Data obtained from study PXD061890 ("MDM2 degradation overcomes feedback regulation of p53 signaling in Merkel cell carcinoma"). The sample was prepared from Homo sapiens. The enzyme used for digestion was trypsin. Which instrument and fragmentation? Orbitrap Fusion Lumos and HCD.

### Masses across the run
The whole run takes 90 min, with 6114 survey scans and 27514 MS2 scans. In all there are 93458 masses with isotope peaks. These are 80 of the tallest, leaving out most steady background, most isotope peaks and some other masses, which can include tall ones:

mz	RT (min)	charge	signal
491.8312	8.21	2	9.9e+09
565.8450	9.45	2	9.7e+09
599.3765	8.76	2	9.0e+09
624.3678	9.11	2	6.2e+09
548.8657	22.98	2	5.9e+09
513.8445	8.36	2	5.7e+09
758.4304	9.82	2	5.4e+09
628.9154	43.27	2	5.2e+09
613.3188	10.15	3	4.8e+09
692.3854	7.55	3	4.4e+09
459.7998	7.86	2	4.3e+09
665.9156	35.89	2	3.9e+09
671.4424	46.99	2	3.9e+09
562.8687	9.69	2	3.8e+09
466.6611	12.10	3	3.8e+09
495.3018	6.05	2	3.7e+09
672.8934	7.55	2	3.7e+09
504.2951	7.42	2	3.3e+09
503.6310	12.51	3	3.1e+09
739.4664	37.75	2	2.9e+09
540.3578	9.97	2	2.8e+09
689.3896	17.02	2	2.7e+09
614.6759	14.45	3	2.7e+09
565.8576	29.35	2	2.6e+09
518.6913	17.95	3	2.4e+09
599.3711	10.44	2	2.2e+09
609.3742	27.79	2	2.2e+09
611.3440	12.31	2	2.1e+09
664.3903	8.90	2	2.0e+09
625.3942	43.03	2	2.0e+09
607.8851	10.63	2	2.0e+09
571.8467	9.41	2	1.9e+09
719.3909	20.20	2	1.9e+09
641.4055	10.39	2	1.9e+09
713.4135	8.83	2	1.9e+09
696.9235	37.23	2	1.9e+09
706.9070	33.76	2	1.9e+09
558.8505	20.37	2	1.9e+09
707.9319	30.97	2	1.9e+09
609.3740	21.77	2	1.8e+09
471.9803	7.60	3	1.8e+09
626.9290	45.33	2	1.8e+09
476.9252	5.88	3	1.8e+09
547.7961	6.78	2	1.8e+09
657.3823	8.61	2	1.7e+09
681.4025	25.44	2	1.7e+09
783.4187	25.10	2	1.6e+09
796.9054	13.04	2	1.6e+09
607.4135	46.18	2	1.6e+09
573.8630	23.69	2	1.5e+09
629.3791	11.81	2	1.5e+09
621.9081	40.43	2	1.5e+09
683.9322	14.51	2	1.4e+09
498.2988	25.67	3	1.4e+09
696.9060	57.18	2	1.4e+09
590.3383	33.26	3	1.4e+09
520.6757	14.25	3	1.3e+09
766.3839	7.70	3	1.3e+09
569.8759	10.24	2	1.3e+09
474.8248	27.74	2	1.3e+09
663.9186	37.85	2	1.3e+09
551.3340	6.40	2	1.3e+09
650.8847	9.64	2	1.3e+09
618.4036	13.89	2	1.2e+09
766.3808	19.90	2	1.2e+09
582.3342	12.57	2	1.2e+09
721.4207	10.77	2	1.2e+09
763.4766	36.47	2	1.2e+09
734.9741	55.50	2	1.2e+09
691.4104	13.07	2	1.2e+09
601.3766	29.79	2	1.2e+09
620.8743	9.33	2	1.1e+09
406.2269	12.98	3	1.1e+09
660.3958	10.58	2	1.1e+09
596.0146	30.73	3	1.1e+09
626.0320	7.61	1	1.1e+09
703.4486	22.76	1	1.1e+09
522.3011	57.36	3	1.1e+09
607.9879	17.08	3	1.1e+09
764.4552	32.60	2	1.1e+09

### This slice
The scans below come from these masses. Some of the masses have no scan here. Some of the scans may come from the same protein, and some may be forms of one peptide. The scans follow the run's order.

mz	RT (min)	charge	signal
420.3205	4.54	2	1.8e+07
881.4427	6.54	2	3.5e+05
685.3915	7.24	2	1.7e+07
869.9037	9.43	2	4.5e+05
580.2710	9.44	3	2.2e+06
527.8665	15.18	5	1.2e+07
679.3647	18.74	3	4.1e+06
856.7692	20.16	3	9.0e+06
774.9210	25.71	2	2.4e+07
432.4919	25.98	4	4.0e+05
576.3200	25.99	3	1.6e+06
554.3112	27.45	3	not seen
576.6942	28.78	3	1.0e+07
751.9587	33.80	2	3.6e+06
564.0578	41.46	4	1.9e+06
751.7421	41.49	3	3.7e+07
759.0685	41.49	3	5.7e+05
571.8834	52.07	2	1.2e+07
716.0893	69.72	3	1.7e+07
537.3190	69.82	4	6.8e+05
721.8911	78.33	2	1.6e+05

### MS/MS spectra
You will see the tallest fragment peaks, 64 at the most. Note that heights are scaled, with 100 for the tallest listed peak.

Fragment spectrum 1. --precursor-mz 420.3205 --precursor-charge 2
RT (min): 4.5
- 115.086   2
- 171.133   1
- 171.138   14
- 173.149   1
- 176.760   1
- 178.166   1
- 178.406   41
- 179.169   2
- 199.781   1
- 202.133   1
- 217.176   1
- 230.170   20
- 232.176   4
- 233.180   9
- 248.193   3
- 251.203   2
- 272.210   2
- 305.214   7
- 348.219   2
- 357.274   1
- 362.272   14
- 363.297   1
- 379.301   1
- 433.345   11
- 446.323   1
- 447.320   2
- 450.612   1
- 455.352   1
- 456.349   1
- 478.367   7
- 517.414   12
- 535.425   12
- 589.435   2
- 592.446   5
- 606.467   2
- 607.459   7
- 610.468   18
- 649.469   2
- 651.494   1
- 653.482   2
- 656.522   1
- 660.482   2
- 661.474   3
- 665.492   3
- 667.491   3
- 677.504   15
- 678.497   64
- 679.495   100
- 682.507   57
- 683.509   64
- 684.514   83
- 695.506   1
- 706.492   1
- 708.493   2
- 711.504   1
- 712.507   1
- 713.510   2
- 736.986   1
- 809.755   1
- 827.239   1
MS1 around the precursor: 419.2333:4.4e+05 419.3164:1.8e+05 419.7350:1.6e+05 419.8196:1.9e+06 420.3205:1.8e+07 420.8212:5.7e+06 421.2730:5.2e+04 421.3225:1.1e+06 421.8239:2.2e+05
Best hit: unidentified

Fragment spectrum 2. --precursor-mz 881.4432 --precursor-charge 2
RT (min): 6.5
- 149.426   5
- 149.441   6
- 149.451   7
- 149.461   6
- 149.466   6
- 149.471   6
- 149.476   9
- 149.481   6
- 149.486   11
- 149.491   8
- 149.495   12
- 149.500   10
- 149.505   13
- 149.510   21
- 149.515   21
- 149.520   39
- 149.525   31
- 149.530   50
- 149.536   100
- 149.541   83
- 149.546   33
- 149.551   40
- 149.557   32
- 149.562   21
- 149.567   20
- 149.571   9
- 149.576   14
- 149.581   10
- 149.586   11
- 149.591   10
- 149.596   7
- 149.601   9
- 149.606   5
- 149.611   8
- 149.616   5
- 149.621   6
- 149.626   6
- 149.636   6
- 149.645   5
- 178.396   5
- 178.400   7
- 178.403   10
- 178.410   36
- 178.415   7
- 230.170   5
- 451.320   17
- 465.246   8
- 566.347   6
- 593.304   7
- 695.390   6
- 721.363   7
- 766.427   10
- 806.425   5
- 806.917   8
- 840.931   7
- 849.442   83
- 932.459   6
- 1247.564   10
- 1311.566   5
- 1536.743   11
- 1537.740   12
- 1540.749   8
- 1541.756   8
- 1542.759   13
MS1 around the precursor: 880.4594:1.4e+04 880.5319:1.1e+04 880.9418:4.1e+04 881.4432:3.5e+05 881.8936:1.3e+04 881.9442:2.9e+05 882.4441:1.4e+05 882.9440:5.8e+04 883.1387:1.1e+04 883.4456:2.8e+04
Best hit: [TMTpro]-C[Carbamidomethyl]QQQM[Oxidation]AEDK[TMTpro] 0.90
Protein: NF-kappa-B essential modulator (IKBKG, Q9Y6K9)
Assignments: 451.320 [y1] | 465.246 [b1] | 566.347 [y2] | 593.304 [b2] | 695.390 [y3] | 721.363 [b3] | 766.427 [y4] | 849.442 [precursor-CH4SO^2+] | 932.459 [b5-CH4SO] | 1247.564 [b8-CH4SO] | 1311.566 [b8]

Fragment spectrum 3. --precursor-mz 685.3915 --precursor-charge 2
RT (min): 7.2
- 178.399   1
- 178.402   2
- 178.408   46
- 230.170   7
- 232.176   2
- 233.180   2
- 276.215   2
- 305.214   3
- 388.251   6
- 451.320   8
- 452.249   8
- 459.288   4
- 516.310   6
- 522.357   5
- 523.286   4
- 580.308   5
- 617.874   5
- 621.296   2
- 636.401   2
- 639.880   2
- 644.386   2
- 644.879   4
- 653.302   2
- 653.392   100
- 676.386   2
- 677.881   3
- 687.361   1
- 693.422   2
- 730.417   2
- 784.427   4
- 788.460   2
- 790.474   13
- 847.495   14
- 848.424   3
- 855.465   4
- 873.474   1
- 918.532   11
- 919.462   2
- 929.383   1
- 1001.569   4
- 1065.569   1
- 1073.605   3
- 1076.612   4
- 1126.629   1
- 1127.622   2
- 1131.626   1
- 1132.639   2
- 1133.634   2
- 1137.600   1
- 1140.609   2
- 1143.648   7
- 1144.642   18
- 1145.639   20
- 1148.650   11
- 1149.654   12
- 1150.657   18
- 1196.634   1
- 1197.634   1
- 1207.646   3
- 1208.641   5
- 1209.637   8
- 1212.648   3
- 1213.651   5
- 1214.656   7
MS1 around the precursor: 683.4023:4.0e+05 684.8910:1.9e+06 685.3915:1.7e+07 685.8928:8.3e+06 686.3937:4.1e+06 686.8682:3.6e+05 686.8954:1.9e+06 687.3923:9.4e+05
Best hit: [TMTpro]-M[Oxidation]AGPGNAK[TMTpro] 0.99
Protein: Dystroglycan 1 (DAG1, Q14118)
Assignments: 305.214 [cleaved tag] | 451.320 [y1] | 452.249 [b1] | 459.288 [b2-CH4SO] | 516.310 [b3-CH4SO] | 522.357 [y2] | 523.286 [b2] | 580.308 [b3] | 636.401 [y3] | 653.392 [precursor-CH4SO^2+] | 676.386 [precursor-H2O^2+] | 693.422 [y4] | 784.427 [b6-CH4SO] | 790.474 [y5] | 847.495 [y6] | 848.424 [b6] | 855.465 [b7-CH4SO] | 918.532 [y7] | 919.462 [b7]

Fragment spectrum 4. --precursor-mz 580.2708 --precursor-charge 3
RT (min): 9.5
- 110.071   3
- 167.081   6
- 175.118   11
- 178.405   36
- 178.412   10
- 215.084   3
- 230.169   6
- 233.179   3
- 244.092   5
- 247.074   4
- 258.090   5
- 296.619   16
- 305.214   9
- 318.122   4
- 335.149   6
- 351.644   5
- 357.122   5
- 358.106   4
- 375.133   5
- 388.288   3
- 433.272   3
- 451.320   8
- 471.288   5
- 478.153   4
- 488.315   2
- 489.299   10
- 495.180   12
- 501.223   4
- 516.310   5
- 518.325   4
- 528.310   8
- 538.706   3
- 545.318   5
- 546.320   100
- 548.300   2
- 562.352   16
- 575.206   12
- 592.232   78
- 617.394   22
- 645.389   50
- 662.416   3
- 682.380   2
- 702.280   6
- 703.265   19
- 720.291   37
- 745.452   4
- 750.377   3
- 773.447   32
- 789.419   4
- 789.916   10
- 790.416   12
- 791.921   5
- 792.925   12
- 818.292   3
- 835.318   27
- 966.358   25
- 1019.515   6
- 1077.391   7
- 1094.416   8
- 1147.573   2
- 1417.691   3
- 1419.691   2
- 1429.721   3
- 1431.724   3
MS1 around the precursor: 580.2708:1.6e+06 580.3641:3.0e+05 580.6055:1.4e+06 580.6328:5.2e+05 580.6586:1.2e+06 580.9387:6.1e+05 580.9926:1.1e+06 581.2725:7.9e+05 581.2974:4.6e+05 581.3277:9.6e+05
Best hit: [TMTpro]-PSGVQMDQPC[Carbamidomethyl]C[Carbamidomethyl]R 0.99
Protein: Endophilin-A1 (SH3GL2, Q99962)
Assignments: 175.118 [y1] | 244.092 [int. DQ] | 247.074 [int. MD] | 258.090 [int. PC[Carbamidomethyl]] | 296.619 [y4^2+] | 305.214 [cleaved tag] | 318.122 [y2-NH3] | 335.149 [y2] | 375.133 [int. QMD] | 471.288 [b2-H2O] | 478.153 [y3-NH3] | 489.299 [b2] | 495.180 [y3] | 518.325 [a3] | 528.310 [b3-H2O] | 538.706 [y8-H2O^2+] | 546.320 [b3] | 575.206 [y4-NH3] | 592.232 [y4] | 617.394 [a4] | 645.389 [b4] | 703.265 [y5-NH3] | 720.291 [y5] | 745.452 [a5] | 773.447 [b5] | 818.292 [y6-NH3] | 835.318 [y6] | 966.358 [y7] | 1019.515 [b7] | 1077.391 [y8-NH3] | 1094.416 [y8] | 1147.573 [b8]

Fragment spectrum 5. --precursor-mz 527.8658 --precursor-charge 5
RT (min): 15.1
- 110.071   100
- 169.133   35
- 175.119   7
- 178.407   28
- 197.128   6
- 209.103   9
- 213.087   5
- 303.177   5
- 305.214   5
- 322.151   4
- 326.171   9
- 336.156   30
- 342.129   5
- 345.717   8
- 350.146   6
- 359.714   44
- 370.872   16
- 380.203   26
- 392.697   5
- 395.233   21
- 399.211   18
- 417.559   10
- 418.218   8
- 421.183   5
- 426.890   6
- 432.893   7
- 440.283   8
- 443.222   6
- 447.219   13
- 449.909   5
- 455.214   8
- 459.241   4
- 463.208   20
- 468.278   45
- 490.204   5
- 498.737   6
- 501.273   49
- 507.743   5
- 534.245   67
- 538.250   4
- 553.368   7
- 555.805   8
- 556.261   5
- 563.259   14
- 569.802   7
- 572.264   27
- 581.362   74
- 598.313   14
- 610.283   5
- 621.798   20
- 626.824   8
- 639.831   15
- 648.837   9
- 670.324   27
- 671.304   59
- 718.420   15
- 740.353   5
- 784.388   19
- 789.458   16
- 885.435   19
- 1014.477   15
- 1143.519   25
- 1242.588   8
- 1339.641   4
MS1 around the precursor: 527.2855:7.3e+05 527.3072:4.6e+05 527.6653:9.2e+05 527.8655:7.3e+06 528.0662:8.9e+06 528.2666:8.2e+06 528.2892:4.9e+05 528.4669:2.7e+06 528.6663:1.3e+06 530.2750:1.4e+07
Best hit: [TMTpro]-YLHAPDHGTPVEETLHAC[Carbamidomethyl]QR 0.99
Protein: Aflatoxin B1 aldehyde reductase member 2 (AKR7A2, O43488)
Assignments: 110.071 [imm H] | 169.133 [int. PV-CO] | 175.119 [y1] | 197.128 [int. PV] | 209.103 [int. HA] | 213.087 [int. PD] | 303.177 [y2] | 305.214 [cleaved tag] | 326.171 [int. PVE] | 336.156 [y5^2+] | 350.146 [int. PDH] | 359.714 [b3^2+] | 380.203 [b7^3+] | 392.697 [y6^2+] | 395.233 [b4^2+] | 399.211 [b8^3+] | 421.183 [int. HAPD] | 432.893 [b9^3+] | 440.283 [a1] | 443.222 [y7^2+] | 447.219 [y11^3+] | 455.214 [int. PVEE] | 463.208 [y3] | 468.278 [b1] | 498.737 [y8-H2O^2+] | 501.273 [b6^2+] | 507.743 [y8^2+] | 534.245 [y4] | 553.368 [a2] | 556.261 [int. PVEET] | 563.259 [y9-H2O^2+] | 569.802 [b7^2+] | 572.264 [y9^2+] | 581.362 [b2] | 598.313 [b8^2+] | 621.798 [y10^2+] | 639.831 [b9-H2O^2+] | 648.837 [b9^2+] | 670.324 [y11^2+] | 671.304 [y5] | 718.420 [b3] | 740.353 [y13-H2O^2+] | 784.388 [y6] | 789.458 [b4] | 885.435 [y7] | 1014.477 [y8] | 1143.519 [y9] | 1242.588 [y10] | 1339.641 [y11]

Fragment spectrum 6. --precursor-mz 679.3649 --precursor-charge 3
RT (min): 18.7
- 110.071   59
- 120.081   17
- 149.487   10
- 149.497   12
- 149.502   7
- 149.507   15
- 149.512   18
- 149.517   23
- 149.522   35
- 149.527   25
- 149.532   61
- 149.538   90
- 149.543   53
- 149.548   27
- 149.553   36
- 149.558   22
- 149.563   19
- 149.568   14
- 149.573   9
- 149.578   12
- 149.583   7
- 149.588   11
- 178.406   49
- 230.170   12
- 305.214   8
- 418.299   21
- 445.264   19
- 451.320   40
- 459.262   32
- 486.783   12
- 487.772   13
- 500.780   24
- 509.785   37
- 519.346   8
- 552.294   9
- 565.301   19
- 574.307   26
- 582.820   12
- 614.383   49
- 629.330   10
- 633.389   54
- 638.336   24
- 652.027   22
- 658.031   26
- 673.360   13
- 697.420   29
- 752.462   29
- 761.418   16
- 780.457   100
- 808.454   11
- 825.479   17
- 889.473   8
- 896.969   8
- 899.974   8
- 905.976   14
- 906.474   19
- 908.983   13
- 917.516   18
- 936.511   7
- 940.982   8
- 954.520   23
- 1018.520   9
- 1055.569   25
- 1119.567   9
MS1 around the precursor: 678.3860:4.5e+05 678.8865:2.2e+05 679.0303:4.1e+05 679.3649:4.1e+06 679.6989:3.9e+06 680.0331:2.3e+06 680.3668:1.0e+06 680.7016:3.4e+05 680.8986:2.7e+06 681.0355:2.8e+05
Best hit: [TMTpro]-ITNFHTEQM[Oxidation]YK[TMTpro] 0.99
Protein: Actin-related protein 2/3 complex subunit 4 (ARPC4, P59998)
Assignments: 110.071 [imm H] | 120.081 [imm F] | 305.214 [cleaved tag] | 418.299 [b1] | 451.320 [y1] | 459.262 [b5^2+] | 500.780 [b6-H2O^2+] | 509.785 [b6^2+] | 519.346 [b2] | 565.301 [b7-H2O^2+] | 574.307 [b7^2+] | 614.383 [y2] | 629.330 [b8-H2O^2+] | 633.389 [b3] | 638.336 [b8^2+] | 658.031 [precursor-CH4SO^3+] | 673.360 [precursor-H2O^3+] | 697.420 [y3-CH4SO] | 752.462 [a4] | 761.418 [y3] | 780.457 [b4] | 825.479 [y4-CH4SO] | 889.473 [y4] | 917.516 [b5] | 954.520 [y5-CH4SO] | 1018.520 [y5] | 1055.569 [y6-CH4SO] | 1119.567 [y6]

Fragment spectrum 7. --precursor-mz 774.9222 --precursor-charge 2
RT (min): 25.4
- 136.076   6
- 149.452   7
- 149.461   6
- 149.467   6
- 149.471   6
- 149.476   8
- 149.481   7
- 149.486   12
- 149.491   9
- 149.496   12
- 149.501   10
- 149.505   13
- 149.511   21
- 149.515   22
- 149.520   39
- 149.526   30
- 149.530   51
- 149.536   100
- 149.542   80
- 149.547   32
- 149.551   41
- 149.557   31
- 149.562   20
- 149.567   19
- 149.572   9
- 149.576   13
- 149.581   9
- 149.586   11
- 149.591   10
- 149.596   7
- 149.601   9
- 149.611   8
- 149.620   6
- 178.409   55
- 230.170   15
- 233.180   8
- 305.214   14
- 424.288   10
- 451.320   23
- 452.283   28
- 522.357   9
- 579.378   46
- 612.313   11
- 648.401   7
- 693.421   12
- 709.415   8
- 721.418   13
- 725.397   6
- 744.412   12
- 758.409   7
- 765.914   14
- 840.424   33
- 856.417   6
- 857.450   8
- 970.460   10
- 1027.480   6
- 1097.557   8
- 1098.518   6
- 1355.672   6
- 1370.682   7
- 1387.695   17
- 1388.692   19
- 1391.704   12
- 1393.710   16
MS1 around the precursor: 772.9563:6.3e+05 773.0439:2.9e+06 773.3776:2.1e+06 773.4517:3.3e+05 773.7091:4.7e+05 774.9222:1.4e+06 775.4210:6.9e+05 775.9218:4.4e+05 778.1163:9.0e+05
Best hit: [TMTpro]-YC[Carbamidomethyl]LDNGAK[TMTpro] 0.90
Protein: Phosphoglycerate kinase 2 (PGK2, P07205)
Assignments: 136.076 [imm Y] | 305.214 [cleaved tag] | 451.320 [y1] | 522.357 [y2] | 579.378 [y3] | 693.421 [y4] | 765.914 [precursor-H2O^2+] | 856.417 [b4] | 970.460 [b5] | 1027.480 [b6] | 1098.518 [b7]

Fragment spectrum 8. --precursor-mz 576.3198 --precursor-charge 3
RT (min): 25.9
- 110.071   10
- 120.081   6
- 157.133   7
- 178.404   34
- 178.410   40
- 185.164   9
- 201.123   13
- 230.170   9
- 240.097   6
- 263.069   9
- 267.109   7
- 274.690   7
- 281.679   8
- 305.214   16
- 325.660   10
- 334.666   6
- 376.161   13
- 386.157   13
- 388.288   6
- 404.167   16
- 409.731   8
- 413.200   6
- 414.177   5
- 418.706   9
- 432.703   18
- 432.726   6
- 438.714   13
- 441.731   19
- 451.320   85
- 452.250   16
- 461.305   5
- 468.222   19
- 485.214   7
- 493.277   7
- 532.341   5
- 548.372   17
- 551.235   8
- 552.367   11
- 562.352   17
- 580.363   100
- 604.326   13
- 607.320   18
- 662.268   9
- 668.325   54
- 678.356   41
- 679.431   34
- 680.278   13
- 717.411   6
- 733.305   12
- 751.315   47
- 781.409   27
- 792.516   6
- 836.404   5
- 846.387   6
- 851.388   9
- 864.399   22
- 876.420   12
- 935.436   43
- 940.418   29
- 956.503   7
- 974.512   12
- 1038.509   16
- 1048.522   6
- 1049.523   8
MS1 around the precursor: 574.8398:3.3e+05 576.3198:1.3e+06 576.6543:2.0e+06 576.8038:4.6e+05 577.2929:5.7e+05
Best hit: EHHFEAIALVEK[TMTpro] 0.99
Protein: Aflatoxin B1 aldehyde reductase member 2 (AKR7A2, O43488)
Assignments: 110.071 [imm H] | 120.081 [imm F] | 267.109 [b2] | 281.679 [y2-H2O^2+] | 305.214 [cleaved tag] | 376.161 [b6^2+] | 386.157 [b3-H2O] | 404.167 [b3] | 414.177 [int. HFE] | 432.703 [b7^2+] | 451.320 [y1] | 468.222 [b8^2+] | 485.214 [int. HFEA] | 551.235 [b4] | 562.352 [y2-H2O] | 580.363 [y2] | 662.268 [b5-H2O] | 679.431 [y3] | 680.278 [b5] | 733.305 [b6-H2O] | 751.315 [b6] | 792.516 [y4] | 836.404 [a7] | 846.387 [b7-H2O] | 864.399 [b7] | 935.436 [b8] | 1048.522 [b9] | 1049.523 [b9 iso1]

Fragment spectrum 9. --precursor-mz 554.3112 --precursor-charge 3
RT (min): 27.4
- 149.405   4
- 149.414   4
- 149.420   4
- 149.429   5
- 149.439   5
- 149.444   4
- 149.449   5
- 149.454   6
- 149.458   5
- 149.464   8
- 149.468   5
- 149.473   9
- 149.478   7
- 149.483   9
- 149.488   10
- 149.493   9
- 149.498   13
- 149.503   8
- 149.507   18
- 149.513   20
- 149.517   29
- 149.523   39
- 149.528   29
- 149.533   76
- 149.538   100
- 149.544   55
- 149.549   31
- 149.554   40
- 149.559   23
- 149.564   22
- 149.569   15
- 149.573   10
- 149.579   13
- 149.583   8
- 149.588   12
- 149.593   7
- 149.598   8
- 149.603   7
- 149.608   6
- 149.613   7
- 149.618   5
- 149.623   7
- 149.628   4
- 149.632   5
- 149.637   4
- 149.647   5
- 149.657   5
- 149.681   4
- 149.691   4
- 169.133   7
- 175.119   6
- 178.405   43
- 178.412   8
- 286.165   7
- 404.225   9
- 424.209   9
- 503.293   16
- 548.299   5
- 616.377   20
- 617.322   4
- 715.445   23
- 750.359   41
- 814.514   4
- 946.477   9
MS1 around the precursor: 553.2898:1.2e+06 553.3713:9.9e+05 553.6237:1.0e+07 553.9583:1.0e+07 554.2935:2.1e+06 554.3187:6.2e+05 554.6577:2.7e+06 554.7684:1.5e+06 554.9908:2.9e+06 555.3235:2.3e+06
Best hit: [TMTpro]-N[Deamidated]AGSDPVVIVSAAR 0.90
Protein: Acetyl-CoA acetyltransferase, cytosolic (ACAT2, Q9BWD1)
Assignments: 175.119 [y1] | 404.225 [y4] | 503.293 [y5] | 548.299 [b3] | 616.377 [y6] | 617.322 [b4-H2O] | 715.445 [y7] | 750.359 [b5] | 814.514 [y8] | 946.477 [b7]

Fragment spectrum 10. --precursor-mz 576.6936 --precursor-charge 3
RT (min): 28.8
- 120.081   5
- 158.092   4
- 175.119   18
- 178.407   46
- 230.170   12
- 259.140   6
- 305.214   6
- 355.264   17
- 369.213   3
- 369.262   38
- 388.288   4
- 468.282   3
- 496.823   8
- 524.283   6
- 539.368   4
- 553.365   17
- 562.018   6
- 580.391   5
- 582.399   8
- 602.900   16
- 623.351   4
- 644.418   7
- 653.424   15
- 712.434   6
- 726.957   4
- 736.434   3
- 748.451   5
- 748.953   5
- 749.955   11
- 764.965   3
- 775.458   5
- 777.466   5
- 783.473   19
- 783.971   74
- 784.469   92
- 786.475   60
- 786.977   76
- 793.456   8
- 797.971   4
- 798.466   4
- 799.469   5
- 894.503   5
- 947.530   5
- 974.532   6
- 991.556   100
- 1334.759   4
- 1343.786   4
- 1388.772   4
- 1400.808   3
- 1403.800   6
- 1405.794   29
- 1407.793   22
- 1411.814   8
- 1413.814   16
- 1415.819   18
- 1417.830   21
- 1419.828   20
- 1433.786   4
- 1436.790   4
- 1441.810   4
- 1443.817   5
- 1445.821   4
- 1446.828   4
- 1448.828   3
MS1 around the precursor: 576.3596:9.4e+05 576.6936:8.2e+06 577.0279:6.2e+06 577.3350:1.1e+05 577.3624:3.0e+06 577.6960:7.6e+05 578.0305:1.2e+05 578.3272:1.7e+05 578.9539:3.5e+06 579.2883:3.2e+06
Best hit: [TMTpro]-K[TMTpro]PTGLVTFTR 0.99
Protein: Poly(ADP-ribose) glycohydrolase (PARG, Q86W56)
Assignments: 120.081 [imm F] | 158.092 [y1-NH3] | 175.119 [y1] | 259.140 [y2-NH3] | 305.214 [cleaved tag] | 369.213 [int. PTGL] | 369.262 [b1^2+] | 468.282 [int. PTGLV] | 496.823 [b4^2+] | 524.283 [y4] | 553.365 [b5^2+] | 602.900 [b6^2+] | 623.351 [y5] | 644.418 [b7-H2O^2+] | 653.424 [b7^2+] | 726.957 [b8^2+] | 736.434 [y6] | 793.456 [y7] | 894.503 [y8] | 974.532 [y9-NH3] | 991.556 [y9]

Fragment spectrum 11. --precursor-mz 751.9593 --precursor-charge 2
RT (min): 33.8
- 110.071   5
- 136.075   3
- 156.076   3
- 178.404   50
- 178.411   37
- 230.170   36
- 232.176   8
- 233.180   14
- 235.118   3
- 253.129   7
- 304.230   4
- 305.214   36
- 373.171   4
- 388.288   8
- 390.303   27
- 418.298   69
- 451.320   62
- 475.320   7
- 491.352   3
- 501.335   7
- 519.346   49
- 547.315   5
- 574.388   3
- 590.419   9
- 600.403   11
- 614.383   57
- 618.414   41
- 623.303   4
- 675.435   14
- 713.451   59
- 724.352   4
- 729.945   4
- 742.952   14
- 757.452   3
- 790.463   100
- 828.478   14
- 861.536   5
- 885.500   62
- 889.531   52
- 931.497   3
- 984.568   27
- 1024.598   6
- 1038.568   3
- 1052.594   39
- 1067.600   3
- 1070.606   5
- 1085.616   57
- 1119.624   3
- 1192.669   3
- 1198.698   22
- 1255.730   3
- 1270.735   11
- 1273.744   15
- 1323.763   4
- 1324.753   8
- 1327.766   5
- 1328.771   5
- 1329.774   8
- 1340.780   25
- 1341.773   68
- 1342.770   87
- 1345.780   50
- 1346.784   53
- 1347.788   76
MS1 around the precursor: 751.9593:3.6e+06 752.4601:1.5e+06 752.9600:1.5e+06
Best hit: [TMTpro]-LTVGDVYK[TMTpro] 0.99
Protein: Poly(ADP-ribose) glycohydrolase (PARG, Q86W56)
Assignments: 136.075 [imm Y] | 305.214 [cleaved tag] | 373.171 [int. TVGD] | 390.303 [a1] | 418.298 [b1] | 451.320 [y1] | 491.352 [a2] | 501.335 [b2-H2O] | 519.346 [b2] | 590.419 [a3] | 600.403 [b3-H2O] | 614.383 [y2] | 618.414 [b3] | 675.435 [b4] | 713.451 [y3] | 742.952 [precursor-H2O^2+] | 790.463 [b5] | 828.478 [y4] | 861.536 [a6] | 885.500 [y5] | 889.531 [b6] | 984.568 [y6] | 1024.598 [a7] | 1052.594 [b7] | 1067.600 [y7-H2O] | 1085.616 [y7]

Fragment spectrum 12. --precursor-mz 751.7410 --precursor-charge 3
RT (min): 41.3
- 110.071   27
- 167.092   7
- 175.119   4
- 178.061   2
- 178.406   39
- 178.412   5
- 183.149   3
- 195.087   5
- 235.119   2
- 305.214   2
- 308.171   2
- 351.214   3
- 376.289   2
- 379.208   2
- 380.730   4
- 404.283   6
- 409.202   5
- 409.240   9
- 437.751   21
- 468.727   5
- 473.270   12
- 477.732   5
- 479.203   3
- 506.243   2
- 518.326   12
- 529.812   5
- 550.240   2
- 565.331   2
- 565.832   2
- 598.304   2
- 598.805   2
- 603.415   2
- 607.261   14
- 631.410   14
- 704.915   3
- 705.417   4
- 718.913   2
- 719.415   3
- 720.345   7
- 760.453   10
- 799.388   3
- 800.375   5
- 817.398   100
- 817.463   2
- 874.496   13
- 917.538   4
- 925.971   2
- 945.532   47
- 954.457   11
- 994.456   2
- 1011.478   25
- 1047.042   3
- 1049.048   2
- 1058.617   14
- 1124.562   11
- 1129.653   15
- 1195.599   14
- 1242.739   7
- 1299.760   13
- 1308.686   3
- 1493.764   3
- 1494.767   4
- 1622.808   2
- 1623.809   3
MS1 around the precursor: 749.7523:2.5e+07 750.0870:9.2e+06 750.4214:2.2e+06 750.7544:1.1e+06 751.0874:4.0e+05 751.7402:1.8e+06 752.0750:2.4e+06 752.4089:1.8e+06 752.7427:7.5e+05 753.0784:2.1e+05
Best hit: [TMTpro]-VNIEGGAIALGHPLGASGC[Carbamidomethyl]R 0.99
Protein: Acetyl-CoA acetyltransferase, cytosolic (ACAT2, Q9BWD1)
Assignments: 110.071 [imm H] | 167.092 [int. GH-CO] | 175.119 [y1] | 195.087 [int. GH] | 235.119 [int. HP] | 305.214 [cleaved tag] | 308.171 [int. LGH] | 376.289 [a1] | 379.208 [int. ALGH] | 404.283 [b1] | 409.202 [y8^2+] | 468.727 [y9-H2O^2+] | 477.732 [y9^2+] | 479.203 [y4] | 506.243 [y10^2+] | 518.326 [b2] | 550.240 [y5] | 598.304 [y12^2+] | 598.805 [y12^2+ iso1] | 603.415 [a3] | 607.261 [y6] | 631.410 [b3] | 718.913 [b12^2+] | 719.415 [b12^2+ iso1] | 720.345 [y7] | 760.453 [b4] | 799.388 [y8-H2O] | 800.375 [y8-NH3] | 817.398 [y8] | 874.496 [b6] | 917.538 [a7] | 945.532 [b7] | 954.457 [y9] | 994.456 [y10-NH3] | 1011.478 [y10] | 1058.617 [b8] | 1124.562 [y11] | 1129.653 [b9] | 1195.599 [y12] | 1242.739 [b10] | 1299.760 [b11] | 1308.686 [y13] | 1493.764 [y16] | 1494.767 [y16 iso1] | 1622.808 [y17] | 1623.809 [y17 iso1]

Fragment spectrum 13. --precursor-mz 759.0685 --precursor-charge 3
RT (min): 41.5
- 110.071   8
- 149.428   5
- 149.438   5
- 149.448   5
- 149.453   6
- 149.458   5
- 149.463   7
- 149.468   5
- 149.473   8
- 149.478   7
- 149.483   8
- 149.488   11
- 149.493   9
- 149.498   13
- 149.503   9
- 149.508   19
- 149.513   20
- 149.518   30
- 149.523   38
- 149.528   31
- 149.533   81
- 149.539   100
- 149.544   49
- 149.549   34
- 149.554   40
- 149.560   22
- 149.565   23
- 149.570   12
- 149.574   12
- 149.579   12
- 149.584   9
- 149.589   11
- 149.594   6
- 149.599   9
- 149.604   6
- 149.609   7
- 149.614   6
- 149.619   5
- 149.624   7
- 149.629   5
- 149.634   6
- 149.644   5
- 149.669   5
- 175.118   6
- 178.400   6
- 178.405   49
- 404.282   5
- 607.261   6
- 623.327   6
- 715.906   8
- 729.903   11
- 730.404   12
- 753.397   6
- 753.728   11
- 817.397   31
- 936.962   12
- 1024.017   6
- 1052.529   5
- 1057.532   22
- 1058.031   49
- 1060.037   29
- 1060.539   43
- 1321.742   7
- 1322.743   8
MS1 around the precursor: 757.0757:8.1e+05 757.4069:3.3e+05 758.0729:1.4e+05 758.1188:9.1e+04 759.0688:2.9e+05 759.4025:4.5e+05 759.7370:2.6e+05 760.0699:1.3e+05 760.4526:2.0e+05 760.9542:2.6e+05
Best hit: none found

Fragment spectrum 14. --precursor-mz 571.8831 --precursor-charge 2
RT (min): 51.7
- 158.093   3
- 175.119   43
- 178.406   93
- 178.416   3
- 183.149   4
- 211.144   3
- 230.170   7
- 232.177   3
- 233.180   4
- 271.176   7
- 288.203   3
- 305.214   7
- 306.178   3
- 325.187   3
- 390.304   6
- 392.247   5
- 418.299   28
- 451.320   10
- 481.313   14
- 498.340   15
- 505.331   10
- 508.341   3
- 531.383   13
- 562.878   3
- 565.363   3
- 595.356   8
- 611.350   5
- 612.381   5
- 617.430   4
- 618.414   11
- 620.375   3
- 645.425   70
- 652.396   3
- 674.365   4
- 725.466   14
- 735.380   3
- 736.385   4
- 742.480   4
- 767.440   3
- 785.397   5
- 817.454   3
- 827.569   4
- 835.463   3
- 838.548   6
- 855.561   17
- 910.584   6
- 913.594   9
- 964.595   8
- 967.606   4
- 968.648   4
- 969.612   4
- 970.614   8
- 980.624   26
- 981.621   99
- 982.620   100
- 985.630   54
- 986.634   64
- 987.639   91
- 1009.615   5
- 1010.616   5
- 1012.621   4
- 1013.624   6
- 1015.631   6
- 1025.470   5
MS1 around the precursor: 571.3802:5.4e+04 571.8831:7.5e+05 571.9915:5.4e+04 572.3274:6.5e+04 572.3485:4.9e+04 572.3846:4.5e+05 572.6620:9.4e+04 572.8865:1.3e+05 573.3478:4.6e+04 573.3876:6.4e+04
Best hit: [TMTpro]-LLNPLIR 0.99
Protein: Intron Large complex component GCFC2 (GCFC2, P16383)
Assignments: 158.093 [y1-NH3] | 175.119 [y1] | 271.176 [y2-NH3] | 288.203 [y2] | 305.214 [cleaved tag] | 325.187 [int. LNP] | 390.304 [a1] | 418.299 [b1] | 481.313 [y4-NH3] | 498.340 [y4] | 531.383 [b2] | 562.878 [precursor-H2O^2+] | 595.356 [y5-NH3] | 612.381 [y5] | 617.430 [a3] | 645.425 [b3] | 725.466 [y6] | 742.480 [b4] | 827.569 [a5] | 855.561 [b5] | 968.648 [b6]

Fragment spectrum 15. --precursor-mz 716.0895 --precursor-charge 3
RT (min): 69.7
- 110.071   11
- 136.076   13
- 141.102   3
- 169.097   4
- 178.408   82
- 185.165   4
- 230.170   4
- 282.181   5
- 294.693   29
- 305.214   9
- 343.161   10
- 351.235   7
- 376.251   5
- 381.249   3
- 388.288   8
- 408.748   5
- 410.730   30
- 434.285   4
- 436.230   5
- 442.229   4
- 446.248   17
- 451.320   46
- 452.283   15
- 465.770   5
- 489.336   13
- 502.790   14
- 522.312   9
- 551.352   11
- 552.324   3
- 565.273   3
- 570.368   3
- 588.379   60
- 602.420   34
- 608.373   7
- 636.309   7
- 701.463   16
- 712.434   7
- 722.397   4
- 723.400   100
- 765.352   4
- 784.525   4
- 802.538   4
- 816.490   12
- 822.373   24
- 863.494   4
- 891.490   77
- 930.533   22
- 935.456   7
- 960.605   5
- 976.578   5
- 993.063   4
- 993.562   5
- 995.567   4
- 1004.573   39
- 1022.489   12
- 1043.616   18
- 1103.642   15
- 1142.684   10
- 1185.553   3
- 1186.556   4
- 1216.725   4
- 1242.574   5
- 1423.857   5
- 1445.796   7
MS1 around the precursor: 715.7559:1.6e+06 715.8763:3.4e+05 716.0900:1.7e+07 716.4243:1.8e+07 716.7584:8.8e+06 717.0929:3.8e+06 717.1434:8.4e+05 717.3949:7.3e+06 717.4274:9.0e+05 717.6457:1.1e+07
Best hit: [TMTpro]-FVGDPALVLNDIHK[TMTpro] 0.99
Protein: Dystroglycan 1 (DAG1, Q14118)
Assignments: 110.071 [imm H] | 141.102 [int. PA-CO] | 169.097 [int. PA] | 282.181 [int. PAL] | 294.693 [y2^2+] | 305.214 [cleaved tag] | 343.161 [int. LND] | 351.235 [y3^2+] | 381.249 [int. PALV] | 408.748 [y4^2+] | 442.229 [int. VLND] | 451.320 [y1] | 452.283 [b1] | 465.770 [y5^2+] | 522.312 [y6^2+] | 551.352 [b2] | 570.368 [y2-H2O] | 588.379 [y2] | 608.373 [b3] | 701.463 [y3] | 712.434 [y10^2+] | 723.400 [b4] | 816.490 [y4] | 863.494 [a6] | 891.490 [b6] | 930.533 [y5] | 976.578 [a7] | 1004.573 [b7] | 1043.616 [y6] | 1103.642 [b8] | 1142.684 [y7] | 1216.725 [b9] | 1423.857 [y10] | 1445.796 [b11]

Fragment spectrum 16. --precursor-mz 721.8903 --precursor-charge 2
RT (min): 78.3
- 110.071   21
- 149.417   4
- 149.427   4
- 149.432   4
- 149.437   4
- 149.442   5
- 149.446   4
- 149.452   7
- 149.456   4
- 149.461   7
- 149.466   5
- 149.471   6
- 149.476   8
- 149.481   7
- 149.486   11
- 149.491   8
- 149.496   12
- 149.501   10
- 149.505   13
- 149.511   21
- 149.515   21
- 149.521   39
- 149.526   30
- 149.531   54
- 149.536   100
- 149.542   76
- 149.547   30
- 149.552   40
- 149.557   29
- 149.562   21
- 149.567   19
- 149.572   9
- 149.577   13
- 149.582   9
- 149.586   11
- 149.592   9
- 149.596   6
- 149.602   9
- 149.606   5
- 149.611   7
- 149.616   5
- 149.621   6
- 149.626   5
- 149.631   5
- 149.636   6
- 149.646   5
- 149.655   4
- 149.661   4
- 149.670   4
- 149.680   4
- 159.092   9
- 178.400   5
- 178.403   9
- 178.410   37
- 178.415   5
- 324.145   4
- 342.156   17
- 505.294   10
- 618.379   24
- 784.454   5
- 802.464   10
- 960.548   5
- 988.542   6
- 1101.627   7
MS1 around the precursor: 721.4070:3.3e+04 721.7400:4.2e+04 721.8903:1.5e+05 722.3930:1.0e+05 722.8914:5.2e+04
Best hit: [TMTpro]-EALPSWLHW 0.55
Protein: Dystroglycan 1 (DAG1, Q14118), if the peptide is right
Assignments: 110.071 [imm H] | 159.092 [imm W] | 324.145 [y2-H2O] | 342.156 [y2] | 505.294 [b2] | 618.379 [b3] | 784.454 [b5-H2O] | 802.464 [b5] | 960.548 [a6] | 988.542 [b6] | 1101.627 [b7]

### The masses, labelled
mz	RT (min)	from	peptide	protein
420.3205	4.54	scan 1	unknown	-
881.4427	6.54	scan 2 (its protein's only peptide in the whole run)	[TMTpro]-C[Carbamidomethyl]QQQM[Oxidation]AEDK[TMTpro]	IKBKG (rests on one peptide)
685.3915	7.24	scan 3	[TMTpro]-M[Oxidation]AGPGNAK[TMTpro]	DAG1
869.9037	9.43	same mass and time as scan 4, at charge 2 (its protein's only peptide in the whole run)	[TMTpro]-PSGVQMDQPC[Carbamidomethyl]C[Carbamidomethyl]R	SH3GL2 (rests on one peptide)
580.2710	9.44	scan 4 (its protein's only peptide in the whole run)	[TMTpro]-PSGVQMDQPC[Carbamidomethyl]C[Carbamidomethyl]R	SH3GL2 (rests on one peptide)
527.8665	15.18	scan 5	[TMTpro]-YLHAPDHGTPVEETLHAC[Carbamidomethyl]QR	AKR7A2
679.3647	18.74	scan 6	[TMTpro]-ITNFHTEQM[Oxidation]YK[TMTpro]	ARPC4
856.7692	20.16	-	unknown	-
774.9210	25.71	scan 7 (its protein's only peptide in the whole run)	[TMTpro]-YC[Carbamidomethyl]LDNGAK[TMTpro]	PGK2 (rests on one peptide)
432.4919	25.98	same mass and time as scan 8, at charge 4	EHHFEAIALVEK[TMTpro]	AKR7A2
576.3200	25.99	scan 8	EHHFEAIALVEK[TMTpro]	AKR7A2
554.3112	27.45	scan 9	[TMTpro]-N[Deamidated]AGSDPVVIVSAAR	ACAT2
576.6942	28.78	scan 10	[TMTpro]-K[TMTpro]PTGLVTFTR	PARG
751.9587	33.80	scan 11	[TMTpro]-LTVGDVYK[TMTpro]	PARG
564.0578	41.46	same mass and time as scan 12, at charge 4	[TMTpro]-VNIEGGAIALGHPLGASGC[Carbamidomethyl]R	ACAT2
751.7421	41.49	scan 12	[TMTpro]-VNIEGGAIALGHPLGASGC[Carbamidomethyl]R	ACAT2
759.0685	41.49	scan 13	unknown	-
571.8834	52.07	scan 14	[TMTpro]-LLNPLIR	GCFC2
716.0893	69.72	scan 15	[TMTpro]-FVGDPALVLNDIHK[TMTpro]	DAG1
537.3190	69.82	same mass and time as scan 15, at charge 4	[TMTpro]-FVGDPALVLNDIHK[TMTpro]	DAG1
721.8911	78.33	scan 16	[TMTpro]-EALPSWLHW (uncertain)	DAG1, if the peptide is right

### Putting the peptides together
- Scans 3 and 15: 2 peptides of Dystroglycan 1 (DAG1, Q14118). These scans cover residues 242-249 and 612-625 of its 895 residues. Scan 16 may belong here too.
- Scans 5 and 8: 2 peptides of Aflatoxin B1 aldehyde reductase member 2 (AKR7A2, O43488). These scans cover residues 139-158 and 267-278 of its 359 residues.
- Scans 9 and 12: 2 peptides of Acetyl-CoA acetyltransferase, cytosolic (ACAT2, Q9BWD1). These scans cover residues 2-15 and 342-361 of its 397 residues.
- Scans 10 and 11: 2 peptides of Poly(ADP-ribose) glycohydrolase (PARG, Q86W56). These scans cover residues 690-699 and 923-930 of its 976 residues.